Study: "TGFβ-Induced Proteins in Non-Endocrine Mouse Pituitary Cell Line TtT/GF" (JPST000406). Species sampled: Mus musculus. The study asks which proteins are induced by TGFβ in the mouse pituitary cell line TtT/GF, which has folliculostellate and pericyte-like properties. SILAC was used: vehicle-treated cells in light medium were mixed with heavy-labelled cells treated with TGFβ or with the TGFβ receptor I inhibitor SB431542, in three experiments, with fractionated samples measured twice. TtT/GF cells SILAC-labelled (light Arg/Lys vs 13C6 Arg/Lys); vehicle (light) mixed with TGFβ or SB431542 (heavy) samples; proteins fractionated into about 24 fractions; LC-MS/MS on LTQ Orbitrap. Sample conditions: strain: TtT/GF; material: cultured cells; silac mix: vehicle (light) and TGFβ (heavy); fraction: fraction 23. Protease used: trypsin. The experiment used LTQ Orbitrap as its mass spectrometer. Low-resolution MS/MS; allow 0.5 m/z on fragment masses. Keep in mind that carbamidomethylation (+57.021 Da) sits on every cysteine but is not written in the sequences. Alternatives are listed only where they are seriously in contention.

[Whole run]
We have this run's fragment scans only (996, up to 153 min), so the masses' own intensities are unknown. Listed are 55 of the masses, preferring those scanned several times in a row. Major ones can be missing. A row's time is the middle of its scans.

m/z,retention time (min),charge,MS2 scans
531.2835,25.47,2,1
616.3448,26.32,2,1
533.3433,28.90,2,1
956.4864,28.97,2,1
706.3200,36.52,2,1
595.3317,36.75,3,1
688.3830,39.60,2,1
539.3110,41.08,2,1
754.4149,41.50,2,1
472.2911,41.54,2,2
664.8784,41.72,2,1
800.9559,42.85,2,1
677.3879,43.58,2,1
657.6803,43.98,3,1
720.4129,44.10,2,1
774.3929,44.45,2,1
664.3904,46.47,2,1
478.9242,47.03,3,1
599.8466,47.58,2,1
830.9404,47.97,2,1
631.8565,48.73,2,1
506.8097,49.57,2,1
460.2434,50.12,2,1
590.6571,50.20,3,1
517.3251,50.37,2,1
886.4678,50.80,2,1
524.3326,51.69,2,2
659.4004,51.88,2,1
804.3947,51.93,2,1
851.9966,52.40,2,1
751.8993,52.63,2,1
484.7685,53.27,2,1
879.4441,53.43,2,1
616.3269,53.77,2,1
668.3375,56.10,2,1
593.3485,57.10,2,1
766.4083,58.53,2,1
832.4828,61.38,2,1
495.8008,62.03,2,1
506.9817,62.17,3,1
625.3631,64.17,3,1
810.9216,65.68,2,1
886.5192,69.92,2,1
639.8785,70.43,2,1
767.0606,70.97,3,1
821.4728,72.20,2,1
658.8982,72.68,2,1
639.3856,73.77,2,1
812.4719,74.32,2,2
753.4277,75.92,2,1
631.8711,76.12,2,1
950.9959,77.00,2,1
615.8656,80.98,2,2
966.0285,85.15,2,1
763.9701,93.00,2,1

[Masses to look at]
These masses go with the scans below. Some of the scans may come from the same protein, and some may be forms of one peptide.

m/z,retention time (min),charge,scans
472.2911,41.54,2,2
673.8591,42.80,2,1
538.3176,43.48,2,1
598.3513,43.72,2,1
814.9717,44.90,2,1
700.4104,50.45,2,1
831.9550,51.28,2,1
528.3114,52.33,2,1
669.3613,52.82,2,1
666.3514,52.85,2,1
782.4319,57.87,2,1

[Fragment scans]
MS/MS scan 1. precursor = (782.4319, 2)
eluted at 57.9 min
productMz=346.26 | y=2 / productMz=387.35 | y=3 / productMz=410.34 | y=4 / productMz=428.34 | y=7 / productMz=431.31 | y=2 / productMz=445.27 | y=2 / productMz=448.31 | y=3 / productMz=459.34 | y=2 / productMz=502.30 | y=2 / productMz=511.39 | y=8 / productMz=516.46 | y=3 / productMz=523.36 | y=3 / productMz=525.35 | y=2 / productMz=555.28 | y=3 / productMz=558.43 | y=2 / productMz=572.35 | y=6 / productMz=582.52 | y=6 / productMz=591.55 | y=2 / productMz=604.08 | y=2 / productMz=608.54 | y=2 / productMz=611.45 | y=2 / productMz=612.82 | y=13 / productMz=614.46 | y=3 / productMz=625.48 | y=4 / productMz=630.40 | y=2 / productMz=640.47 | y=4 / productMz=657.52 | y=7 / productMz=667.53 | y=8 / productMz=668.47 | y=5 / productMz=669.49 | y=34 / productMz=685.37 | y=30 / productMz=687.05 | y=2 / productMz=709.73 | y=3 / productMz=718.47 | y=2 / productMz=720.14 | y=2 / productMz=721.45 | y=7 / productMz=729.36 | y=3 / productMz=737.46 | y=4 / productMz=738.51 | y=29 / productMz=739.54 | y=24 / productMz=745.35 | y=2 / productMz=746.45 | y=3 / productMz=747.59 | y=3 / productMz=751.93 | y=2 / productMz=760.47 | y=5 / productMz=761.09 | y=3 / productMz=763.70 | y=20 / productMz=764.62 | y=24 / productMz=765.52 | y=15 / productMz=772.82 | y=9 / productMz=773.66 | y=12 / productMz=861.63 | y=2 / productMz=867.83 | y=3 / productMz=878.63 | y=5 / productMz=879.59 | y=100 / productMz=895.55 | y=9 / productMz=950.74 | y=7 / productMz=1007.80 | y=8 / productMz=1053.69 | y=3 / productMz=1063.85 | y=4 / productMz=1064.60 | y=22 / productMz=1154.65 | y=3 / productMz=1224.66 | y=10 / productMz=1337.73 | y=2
Leading candidate: LLLCGGAPLSATTQR[Label:13C(6)] (confident, 99%)
Ions assigned:
y3+: 410.34
y4+: 511.39
y5+: 582.52
y12++: 612.82
b6+: 614.46
a7+: 657.52
b7-H2O+: 667.53
y6+: 669.49
b7+: 685.37
b8-H2O+ or y7-H2O+: 764.62
p-H2O++: 773.66
y8-H2O+: 861.63
y8+: 879.59
b9+: 895.55
y9+: 950.74
y10+: 1007.80
b11+: 1053.69
y11+: 1064.60
b12+: 1154.65
y12+: 1224.66
y13+: 1337.73

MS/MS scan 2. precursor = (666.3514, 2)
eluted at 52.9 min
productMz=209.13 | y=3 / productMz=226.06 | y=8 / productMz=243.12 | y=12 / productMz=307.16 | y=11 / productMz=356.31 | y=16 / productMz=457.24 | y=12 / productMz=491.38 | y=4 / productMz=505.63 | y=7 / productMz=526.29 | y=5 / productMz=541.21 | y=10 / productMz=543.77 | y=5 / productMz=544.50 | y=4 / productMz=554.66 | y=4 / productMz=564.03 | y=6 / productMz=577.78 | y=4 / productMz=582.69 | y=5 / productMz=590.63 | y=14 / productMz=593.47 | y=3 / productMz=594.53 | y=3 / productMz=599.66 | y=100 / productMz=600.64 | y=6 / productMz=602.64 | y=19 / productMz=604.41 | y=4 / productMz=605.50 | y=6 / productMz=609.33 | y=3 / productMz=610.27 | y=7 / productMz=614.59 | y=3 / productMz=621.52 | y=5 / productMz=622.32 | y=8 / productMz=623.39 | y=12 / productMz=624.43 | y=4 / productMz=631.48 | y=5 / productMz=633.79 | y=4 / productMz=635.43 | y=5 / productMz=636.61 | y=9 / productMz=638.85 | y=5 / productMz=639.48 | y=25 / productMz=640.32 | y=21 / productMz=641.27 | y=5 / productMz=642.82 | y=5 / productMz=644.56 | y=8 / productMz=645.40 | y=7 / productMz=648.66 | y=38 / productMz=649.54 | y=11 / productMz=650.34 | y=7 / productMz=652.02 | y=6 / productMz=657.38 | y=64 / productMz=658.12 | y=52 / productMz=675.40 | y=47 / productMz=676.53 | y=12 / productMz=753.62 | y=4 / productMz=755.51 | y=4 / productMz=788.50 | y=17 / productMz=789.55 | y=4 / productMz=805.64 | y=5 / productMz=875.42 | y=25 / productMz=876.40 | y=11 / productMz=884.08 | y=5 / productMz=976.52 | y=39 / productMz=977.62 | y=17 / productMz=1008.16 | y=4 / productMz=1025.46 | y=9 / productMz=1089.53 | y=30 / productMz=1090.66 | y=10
Leading candidate: NQLTSLPSAICK (confident, 99%)
Ions assigned:
b2-NH3+: 226.06
b2+: 243.12
y2+: 307.16
b3+: 356.31
b4+: 457.24
y4+: 491.38
b5-H2O+: 526.29
y11++: 609.33
y6+: 675.40
y6+ iso1: 676.53
y7+: 788.50
y7+ iso1: 789.55
y8+: 875.42
y8+ iso1: 876.40
y9+: 976.52
y9+ iso1: 977.62
b10+: 1025.46
y10+: 1089.53
y10+ iso1: 1090.66

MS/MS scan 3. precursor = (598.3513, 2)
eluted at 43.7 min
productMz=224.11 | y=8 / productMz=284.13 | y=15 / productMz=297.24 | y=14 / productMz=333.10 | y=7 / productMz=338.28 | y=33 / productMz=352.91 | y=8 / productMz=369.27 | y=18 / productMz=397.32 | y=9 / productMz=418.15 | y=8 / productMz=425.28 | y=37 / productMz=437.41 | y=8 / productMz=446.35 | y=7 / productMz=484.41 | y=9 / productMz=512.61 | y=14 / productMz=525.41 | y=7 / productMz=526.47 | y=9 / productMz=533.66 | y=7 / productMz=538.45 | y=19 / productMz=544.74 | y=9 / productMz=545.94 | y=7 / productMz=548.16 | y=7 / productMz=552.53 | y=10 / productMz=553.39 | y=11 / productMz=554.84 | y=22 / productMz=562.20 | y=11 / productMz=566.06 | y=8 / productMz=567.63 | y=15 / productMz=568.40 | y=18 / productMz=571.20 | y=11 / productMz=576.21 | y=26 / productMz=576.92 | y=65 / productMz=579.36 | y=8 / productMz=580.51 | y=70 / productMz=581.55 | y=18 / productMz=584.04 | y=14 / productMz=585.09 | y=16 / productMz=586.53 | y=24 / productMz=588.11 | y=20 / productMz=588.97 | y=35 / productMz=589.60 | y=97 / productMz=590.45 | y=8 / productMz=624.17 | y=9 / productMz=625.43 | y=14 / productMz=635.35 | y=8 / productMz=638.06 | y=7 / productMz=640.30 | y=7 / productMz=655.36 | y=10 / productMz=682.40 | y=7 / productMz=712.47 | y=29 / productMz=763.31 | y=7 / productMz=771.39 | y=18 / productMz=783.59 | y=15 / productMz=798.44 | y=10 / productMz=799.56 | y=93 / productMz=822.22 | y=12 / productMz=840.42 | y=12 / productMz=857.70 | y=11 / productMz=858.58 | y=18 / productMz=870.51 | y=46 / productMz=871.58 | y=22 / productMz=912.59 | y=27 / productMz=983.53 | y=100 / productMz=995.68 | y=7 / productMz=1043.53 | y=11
Leading candidate: IVALSSSLSNAK[Label:13C(6)] (confident, 99%)
Ions assigned:
y2+: 224.11
b3+: 284.13
y3+: 338.28
a4+: 369.27
b4+: 397.32
y4+: 425.28
b5+: 484.41
y5+: 538.45
b6-H2O+: 553.39
p-H2O++: 589.60
y6+: 625.43
b7-H2O+: 640.30
y7+: 712.47
b8+: 771.39
y8+: 799.56
b9+: 858.58
y9+: 912.59
y10+: 983.53
b11+: 1043.53

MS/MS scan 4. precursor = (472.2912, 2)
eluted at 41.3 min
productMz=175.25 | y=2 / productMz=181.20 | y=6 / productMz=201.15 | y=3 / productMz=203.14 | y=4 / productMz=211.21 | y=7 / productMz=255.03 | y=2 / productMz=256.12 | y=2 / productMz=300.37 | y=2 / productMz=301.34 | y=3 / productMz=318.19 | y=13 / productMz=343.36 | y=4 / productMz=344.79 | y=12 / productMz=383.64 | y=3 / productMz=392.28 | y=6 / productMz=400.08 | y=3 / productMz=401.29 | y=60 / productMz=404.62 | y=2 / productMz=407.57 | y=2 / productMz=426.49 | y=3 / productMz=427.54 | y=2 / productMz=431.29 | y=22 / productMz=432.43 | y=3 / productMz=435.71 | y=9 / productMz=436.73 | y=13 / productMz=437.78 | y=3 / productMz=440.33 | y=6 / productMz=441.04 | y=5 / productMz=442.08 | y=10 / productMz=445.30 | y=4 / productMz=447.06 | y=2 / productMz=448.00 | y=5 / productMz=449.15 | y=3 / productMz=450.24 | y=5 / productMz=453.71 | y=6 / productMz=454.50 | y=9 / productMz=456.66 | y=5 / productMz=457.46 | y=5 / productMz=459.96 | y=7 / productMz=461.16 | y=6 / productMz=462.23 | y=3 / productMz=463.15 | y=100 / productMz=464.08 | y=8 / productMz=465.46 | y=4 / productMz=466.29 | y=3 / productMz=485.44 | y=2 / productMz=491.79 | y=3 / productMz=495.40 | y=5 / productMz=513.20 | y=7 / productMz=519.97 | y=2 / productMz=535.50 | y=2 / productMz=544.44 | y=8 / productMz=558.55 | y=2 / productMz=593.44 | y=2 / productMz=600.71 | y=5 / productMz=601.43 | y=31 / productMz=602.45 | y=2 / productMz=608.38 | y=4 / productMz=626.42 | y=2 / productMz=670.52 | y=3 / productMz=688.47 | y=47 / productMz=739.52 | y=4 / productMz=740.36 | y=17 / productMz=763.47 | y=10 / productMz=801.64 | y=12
Leading candidate: AALSGLLHR[Label:13C(6)] (confident, 99%)
Ions assigned:
y1+: 181.20
b3+: 256.12
y2+: 318.19
b4+: 343.36
y6++: 344.79
y7++: 401.29
y3+: 431.29
y3+ iso1: 432.43
y8++: 436.73
p-H2O++: 463.15
b6-H2O+: 495.40
y4+: 544.44
y5+: 601.43
y5+ iso1: 602.45
b7-H2O+: 608.38
b7+: 626.42
y6-H2O+: 670.52
y6+: 688.47
b8+: 763.47
y7+: 801.64

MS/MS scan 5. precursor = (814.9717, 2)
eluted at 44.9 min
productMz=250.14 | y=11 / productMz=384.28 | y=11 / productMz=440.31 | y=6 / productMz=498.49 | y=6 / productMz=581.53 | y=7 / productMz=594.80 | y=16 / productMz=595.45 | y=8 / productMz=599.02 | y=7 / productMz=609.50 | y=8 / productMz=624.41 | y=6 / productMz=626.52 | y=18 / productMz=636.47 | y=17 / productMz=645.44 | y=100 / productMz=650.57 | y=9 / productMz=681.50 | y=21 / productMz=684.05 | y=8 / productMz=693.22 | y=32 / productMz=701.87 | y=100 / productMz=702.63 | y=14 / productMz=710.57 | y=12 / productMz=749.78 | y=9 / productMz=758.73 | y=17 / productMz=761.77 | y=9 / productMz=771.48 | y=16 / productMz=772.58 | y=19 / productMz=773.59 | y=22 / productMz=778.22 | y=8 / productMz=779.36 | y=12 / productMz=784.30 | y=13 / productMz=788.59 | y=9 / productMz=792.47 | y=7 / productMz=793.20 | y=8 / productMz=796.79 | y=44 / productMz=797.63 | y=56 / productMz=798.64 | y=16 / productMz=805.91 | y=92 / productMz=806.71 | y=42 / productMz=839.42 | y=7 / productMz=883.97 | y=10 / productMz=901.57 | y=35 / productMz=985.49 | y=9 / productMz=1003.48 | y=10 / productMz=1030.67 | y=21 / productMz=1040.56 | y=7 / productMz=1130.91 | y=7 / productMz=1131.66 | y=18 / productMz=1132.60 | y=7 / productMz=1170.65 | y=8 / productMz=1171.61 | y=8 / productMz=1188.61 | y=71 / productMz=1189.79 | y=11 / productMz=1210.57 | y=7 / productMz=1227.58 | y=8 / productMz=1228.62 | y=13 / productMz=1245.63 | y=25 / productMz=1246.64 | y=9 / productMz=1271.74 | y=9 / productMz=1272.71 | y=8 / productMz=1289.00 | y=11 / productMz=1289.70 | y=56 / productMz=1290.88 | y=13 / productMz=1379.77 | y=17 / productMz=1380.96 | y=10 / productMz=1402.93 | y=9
Leading candidate: LLITGTEQFNQK[Label:13C(6)]PK[Label:13C(6)] (confident, 99%)
Ions assigned:
y2+: 250.14
y3+: 384.28
b5+: 498.49
b6-H2O+: 581.53
y10++: 594.80
y5-NH3+: 609.50
y5+: 626.52
y11++: 645.44
y12-H2O++: 693.22
y12++: 701.87
b7-H2O+: 710.57
y13++: 758.73
y6+: 773.59
p-H2O++: 805.91
b8-NH3+: 839.42
y7+: 901.57
b9-H2O+: 985.49
b9+: 1003.48
y8+: 1030.67
y9+: 1131.66
y9+ iso1: 1132.60
y10-H2O+: 1170.65
y10+: 1188.61
y10+ iso1: 1189.79
b11-H2O+: 1227.58
b11-NH3+: 1228.62
b11+: 1245.63
b11+ iso1: 1246.64
y11-H2O+: 1271.74
y11-H2O+ iso1: 1272.71
y11+: 1289.70
y11+ iso1: 1290.88
b12+: 1379.77
b12+ iso1: 1380.96
y12+: 1402.93

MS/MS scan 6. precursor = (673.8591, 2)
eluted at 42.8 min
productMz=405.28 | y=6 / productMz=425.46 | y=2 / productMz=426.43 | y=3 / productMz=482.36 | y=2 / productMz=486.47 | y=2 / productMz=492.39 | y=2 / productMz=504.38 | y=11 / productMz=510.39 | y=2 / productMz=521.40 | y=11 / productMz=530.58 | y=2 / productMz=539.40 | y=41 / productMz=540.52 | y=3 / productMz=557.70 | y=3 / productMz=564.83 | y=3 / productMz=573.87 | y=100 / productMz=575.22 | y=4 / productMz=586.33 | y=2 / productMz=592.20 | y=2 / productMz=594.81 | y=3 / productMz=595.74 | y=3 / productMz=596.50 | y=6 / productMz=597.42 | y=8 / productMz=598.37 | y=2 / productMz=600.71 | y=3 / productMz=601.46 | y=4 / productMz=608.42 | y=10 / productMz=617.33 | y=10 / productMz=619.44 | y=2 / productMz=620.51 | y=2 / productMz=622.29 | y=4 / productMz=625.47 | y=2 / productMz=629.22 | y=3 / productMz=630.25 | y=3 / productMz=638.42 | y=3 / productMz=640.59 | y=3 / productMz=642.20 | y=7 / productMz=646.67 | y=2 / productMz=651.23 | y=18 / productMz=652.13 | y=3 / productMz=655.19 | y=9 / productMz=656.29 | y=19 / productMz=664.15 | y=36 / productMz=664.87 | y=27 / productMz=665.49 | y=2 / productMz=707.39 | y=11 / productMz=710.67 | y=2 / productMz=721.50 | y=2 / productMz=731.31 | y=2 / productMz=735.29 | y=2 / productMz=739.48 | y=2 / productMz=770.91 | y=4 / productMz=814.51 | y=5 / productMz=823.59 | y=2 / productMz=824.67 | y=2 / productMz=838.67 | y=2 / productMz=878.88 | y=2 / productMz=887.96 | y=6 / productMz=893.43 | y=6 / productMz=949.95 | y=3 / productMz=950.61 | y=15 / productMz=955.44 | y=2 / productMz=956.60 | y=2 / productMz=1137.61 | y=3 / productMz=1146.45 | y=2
Leading candidate: LSPVGWVSSSHGK[Label:13C(6)] (confident, 99%)
Ions assigned:
a5+: 426.43
y5-NH3+: 504.38
y5+: 521.40
y11++: 573.87
y6+: 608.42
y12++: 617.33
b6+: 640.59
p-H2O++: 664.87
y7+: 707.39
b7-H2O+: 721.50
b7+: 739.48
y9+: 950.61
b11+: 1137.61

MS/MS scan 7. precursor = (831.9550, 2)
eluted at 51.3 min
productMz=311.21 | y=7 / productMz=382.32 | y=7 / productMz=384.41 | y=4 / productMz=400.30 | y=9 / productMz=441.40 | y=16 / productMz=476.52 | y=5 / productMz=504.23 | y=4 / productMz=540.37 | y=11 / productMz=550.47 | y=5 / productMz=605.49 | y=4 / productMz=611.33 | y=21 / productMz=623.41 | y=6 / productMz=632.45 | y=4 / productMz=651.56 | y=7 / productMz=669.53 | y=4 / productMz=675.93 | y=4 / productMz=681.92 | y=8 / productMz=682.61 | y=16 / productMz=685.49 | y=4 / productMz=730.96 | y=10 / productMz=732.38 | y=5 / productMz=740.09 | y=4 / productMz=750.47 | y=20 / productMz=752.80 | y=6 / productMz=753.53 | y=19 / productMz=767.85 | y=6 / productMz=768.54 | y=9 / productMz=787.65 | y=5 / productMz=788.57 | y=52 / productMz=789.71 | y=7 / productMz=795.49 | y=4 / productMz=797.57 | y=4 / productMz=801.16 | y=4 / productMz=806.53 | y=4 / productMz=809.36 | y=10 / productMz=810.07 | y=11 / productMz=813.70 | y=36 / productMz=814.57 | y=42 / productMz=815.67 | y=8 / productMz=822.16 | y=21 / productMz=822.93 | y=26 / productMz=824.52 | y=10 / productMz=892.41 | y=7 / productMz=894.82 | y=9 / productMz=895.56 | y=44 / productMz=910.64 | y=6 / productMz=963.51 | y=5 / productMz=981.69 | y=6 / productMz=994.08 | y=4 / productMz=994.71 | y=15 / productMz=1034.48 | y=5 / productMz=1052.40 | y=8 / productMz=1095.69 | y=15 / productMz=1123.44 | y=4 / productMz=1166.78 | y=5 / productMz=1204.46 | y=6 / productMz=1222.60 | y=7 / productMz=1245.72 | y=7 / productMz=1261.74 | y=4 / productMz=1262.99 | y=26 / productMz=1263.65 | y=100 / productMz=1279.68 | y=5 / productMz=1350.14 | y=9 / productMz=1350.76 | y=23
Leading candidate: LAGASPATVAAAAAVGSGSK[Label:13C(6)] (confident, 99%)
Ions assigned:
b5-H2O+: 382.32
y4+: 384.41
b5+: 400.30
y5+: 441.40
y6+: 540.37
b7-H2O+: 550.47
y7+: 611.33
y15++: 632.45
b8-H2O+: 651.56
b8+: 669.53
y16++: 675.93
y8+: 682.61
y18-H2O++: 730.96
y18++: 740.09
b9-H2O+: 750.47
y9+: 753.53
b9+: 768.54
y10-H2O+: 806.53
p-H2O++: 822.93
y10+: 824.52
y11+: 895.56
b11+: 910.64
b12-H2O+: 963.51
b12+: 981.69
y12+: 994.71
y13+: 1095.69
y14+: 1166.78
y15-H2O+: 1245.72
b16-H2O+: 1261.74
y15+: 1263.65
b16+: 1279.68
y16+: 1350.76

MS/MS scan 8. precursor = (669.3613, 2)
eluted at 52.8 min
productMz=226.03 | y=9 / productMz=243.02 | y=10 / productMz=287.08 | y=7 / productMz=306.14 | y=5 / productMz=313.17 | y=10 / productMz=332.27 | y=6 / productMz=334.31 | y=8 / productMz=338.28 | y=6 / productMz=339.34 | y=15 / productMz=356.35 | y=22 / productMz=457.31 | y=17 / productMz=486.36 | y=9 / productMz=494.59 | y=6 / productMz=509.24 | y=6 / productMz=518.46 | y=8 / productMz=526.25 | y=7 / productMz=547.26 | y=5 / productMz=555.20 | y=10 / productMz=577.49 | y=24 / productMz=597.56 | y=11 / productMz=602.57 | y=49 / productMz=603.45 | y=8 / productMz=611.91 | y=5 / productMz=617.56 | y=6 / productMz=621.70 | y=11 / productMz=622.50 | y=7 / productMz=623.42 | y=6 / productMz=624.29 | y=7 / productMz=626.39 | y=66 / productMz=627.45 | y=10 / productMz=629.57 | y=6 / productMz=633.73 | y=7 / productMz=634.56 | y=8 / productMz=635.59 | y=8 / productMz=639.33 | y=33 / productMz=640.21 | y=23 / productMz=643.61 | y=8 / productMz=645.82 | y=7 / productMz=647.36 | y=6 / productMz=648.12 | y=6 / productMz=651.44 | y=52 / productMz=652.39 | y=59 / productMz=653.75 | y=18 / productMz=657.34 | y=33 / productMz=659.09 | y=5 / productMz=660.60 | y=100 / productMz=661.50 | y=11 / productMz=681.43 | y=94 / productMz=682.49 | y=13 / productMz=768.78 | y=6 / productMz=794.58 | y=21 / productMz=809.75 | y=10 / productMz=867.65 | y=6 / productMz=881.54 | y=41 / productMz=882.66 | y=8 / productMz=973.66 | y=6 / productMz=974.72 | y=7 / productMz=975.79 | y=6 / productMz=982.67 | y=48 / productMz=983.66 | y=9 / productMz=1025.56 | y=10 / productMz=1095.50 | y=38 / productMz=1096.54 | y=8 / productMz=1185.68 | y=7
Against scan 2, this peptide measures about 6.02 Da heavier. Shared peaks include scan 2's b2+, b3+, b4+ and b10+. Moved by the same mass: that scan's y2+ to 313.17, y6+ to 681.43, y7+ to 794.58, y8+ to 881.54, y9+ to 982.67.
Leading candidate: NQLTSLPSAICK[Label:13C(6)] (confident, 99%)
Ions assigned:
b2-NH3+: 226.03
b2+: 243.02
y2+: 313.17
b3-H2O+: 338.28
b3-NH3+: 339.34
b3+: 356.35
b4+: 457.31
b5-H2O+: 526.25
b6-H2O+: 639.33
b6+: 657.34
p-H2O++: 660.60
y6+: 681.43
y6+ iso1: 682.49
y7+: 794.58
y8+: 881.54
y8+ iso1: 882.66
y9+: 982.67
y9+ iso1: 983.66
b10+: 1025.56
y10+: 1095.50
y10+ iso1: 1096.54
b11+: 1185.68

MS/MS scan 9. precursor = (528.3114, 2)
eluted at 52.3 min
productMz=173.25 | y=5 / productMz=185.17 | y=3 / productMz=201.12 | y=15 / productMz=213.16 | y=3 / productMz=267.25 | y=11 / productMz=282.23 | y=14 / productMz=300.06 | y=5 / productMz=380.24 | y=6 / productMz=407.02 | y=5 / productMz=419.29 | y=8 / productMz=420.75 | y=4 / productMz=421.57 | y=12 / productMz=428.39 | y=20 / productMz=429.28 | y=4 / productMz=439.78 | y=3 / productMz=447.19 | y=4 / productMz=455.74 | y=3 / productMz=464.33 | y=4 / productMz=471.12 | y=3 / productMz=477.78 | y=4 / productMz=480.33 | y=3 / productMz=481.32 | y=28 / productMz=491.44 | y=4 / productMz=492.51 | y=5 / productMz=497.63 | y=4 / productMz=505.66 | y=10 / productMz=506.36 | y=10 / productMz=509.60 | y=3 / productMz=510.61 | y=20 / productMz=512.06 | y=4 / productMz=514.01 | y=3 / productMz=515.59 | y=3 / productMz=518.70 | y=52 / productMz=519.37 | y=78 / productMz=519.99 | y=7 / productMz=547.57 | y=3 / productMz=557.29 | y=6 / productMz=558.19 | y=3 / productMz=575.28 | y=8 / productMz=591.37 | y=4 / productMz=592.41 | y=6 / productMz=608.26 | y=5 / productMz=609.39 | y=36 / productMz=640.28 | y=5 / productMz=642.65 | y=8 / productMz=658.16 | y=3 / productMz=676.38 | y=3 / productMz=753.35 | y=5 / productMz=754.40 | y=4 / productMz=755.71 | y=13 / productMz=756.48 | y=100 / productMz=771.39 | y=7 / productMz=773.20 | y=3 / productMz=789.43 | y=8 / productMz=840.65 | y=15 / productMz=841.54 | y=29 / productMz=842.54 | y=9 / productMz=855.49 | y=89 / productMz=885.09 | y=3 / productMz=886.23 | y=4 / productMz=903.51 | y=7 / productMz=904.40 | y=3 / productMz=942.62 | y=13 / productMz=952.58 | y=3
Leading candidate: LSVFQTINK[Label:13C(6)] (confident, 99%)
Ions assigned:
b2+: 201.12
y2+: 267.25
b3-H2O+: 282.23
y3+: 380.24
y7++: 428.39
b4+: 447.19
y4-NH3+: 464.33
y4+: 481.32
p-H2O++: 519.37
b5-H2O+: 557.29
b5+: 575.28
y5-H2O+: 591.37
y5-NH3+: 592.41
y5+: 609.39
b6+: 676.38
y6+: 756.48
b7-H2O+: 771.39
b7+: 789.43
y7+: 855.49
b8+: 903.51
b8+ iso1: 904.40
y8+: 942.62

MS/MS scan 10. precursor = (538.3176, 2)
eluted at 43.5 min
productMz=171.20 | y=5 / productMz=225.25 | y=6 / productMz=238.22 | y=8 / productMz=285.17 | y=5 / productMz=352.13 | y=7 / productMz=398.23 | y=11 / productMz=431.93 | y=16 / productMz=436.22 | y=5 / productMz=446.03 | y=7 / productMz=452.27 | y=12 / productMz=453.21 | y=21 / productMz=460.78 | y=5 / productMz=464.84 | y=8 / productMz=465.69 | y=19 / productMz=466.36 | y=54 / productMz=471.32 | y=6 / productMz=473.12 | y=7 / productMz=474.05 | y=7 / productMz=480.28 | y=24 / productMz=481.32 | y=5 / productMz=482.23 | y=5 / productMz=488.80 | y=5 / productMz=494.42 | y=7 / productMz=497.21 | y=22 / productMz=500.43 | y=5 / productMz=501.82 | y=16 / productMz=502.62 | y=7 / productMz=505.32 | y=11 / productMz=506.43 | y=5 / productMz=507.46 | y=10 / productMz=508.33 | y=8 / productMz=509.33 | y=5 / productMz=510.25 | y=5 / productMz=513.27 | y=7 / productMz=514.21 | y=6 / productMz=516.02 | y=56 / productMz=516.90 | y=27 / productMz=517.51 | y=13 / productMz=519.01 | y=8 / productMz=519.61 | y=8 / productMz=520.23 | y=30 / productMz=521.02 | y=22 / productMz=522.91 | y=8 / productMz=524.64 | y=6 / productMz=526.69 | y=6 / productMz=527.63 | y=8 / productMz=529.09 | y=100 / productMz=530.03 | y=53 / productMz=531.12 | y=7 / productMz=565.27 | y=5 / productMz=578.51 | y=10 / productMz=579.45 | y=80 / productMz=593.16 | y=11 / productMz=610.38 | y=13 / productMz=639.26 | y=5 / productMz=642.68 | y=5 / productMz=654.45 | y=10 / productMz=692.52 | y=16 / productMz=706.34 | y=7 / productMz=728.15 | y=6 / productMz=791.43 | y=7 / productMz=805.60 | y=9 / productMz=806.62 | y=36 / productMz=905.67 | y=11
Leading candidate: VAVNILNNGR[Label:13C(6)] (confident, 99%)
Ions assigned:
b2+: 171.20
y2+: 238.22
y4+: 466.36
p-H2O++: 529.09
y5+: 579.45
b6+: 610.38
y6+: 692.52
y7+: 806.62
y8+: 905.67

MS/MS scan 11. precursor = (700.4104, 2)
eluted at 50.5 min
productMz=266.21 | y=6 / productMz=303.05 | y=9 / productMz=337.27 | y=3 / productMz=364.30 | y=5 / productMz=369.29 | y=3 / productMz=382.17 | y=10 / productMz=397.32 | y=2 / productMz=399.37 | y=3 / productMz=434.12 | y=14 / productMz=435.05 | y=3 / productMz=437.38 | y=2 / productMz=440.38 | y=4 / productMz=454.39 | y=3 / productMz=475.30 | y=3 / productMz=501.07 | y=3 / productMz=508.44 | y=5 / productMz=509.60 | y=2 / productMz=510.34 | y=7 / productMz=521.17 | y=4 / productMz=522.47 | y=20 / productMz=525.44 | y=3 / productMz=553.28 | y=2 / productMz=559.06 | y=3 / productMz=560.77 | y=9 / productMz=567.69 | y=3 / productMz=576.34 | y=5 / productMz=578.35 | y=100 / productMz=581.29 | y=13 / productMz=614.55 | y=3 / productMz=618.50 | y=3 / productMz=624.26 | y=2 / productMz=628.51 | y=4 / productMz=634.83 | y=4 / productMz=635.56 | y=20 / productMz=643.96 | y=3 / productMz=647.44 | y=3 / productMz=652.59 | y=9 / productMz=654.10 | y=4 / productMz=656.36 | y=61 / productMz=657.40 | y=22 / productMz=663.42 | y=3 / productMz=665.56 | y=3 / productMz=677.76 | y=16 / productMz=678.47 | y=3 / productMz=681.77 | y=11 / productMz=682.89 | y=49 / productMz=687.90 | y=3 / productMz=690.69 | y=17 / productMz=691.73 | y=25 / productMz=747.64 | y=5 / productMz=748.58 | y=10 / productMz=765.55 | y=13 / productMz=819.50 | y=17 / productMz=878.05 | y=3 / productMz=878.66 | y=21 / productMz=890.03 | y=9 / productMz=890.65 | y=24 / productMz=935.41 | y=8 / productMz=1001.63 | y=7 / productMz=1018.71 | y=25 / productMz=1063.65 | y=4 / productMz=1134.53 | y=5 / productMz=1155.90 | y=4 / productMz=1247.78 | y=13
Leading candidate: LMHQAALLGQALK[Label:13C(6)] (confident, 99%)
Ions assigned:
y2+: 266.21
y3+: 337.27
b3-H2O+: 364.30
b3+: 382.17
b4+: 510.34
y5+: 522.47
a5+: 553.28
y11++: 578.35
b5+: 581.29
y6-NH3+: 618.50
y6+: 635.56
y12++: 643.96
b6+: 652.59
p-H2O++: 691.73
y7+: 748.58
b7+: 765.55
y8+: 819.50
b8+: 878.66
y9+: 890.65
b9+: 935.41
y10-NH3+: 1001.63
y10+: 1018.71
b10+: 1063.65
b11+: 1134.53
y11+: 1155.90
b12+: 1247.78

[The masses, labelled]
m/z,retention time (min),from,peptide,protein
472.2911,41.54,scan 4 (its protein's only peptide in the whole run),AALSGLLHR[Label:13C(6)],Hadhb (rests on one peptide)
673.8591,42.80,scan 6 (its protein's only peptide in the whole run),LSPVGWVSSSHGK[Label:13C(6)],Cdc42ep1 (rests on one peptide)
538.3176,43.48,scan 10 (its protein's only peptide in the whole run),VAVNILNNGR[Label:13C(6)],Acadvl (rests on one peptide)
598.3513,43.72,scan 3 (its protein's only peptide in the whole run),IVALSSSLSNAK[Label:13C(6)],Snrnp200 (rests on one peptide)
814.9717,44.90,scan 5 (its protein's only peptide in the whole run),LLITGTEQFNQK[Label:13C(6)]PK[Label:13C(6)],Gbf1 (rests on one peptide)
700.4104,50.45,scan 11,LMHQAALLGQALK[Label:13C(6)],Txnrd1
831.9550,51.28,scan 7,LAGASPATVAAAAAVGSGSK[Label:13C(6)],Flii
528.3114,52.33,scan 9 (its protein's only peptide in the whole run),LSVFQTINK[Label:13C(6)],Slc16a1 (rests on one peptide)
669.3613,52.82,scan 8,NQLTSLPSAICK[Label:13C(6)],Flii
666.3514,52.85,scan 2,NQLTSLPSAICK,Flii
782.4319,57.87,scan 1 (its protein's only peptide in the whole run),LLLCGGAPLSATTQR[Label:13C(6)],Acsl3 (rests on one peptide)

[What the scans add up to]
- Scans 2, 7 and 8: 2 peptides of Protein flightless-1 homolog (Flii, Q9JJ28). These scans cover residues 279-290 and 402-421 of its 1271 residues.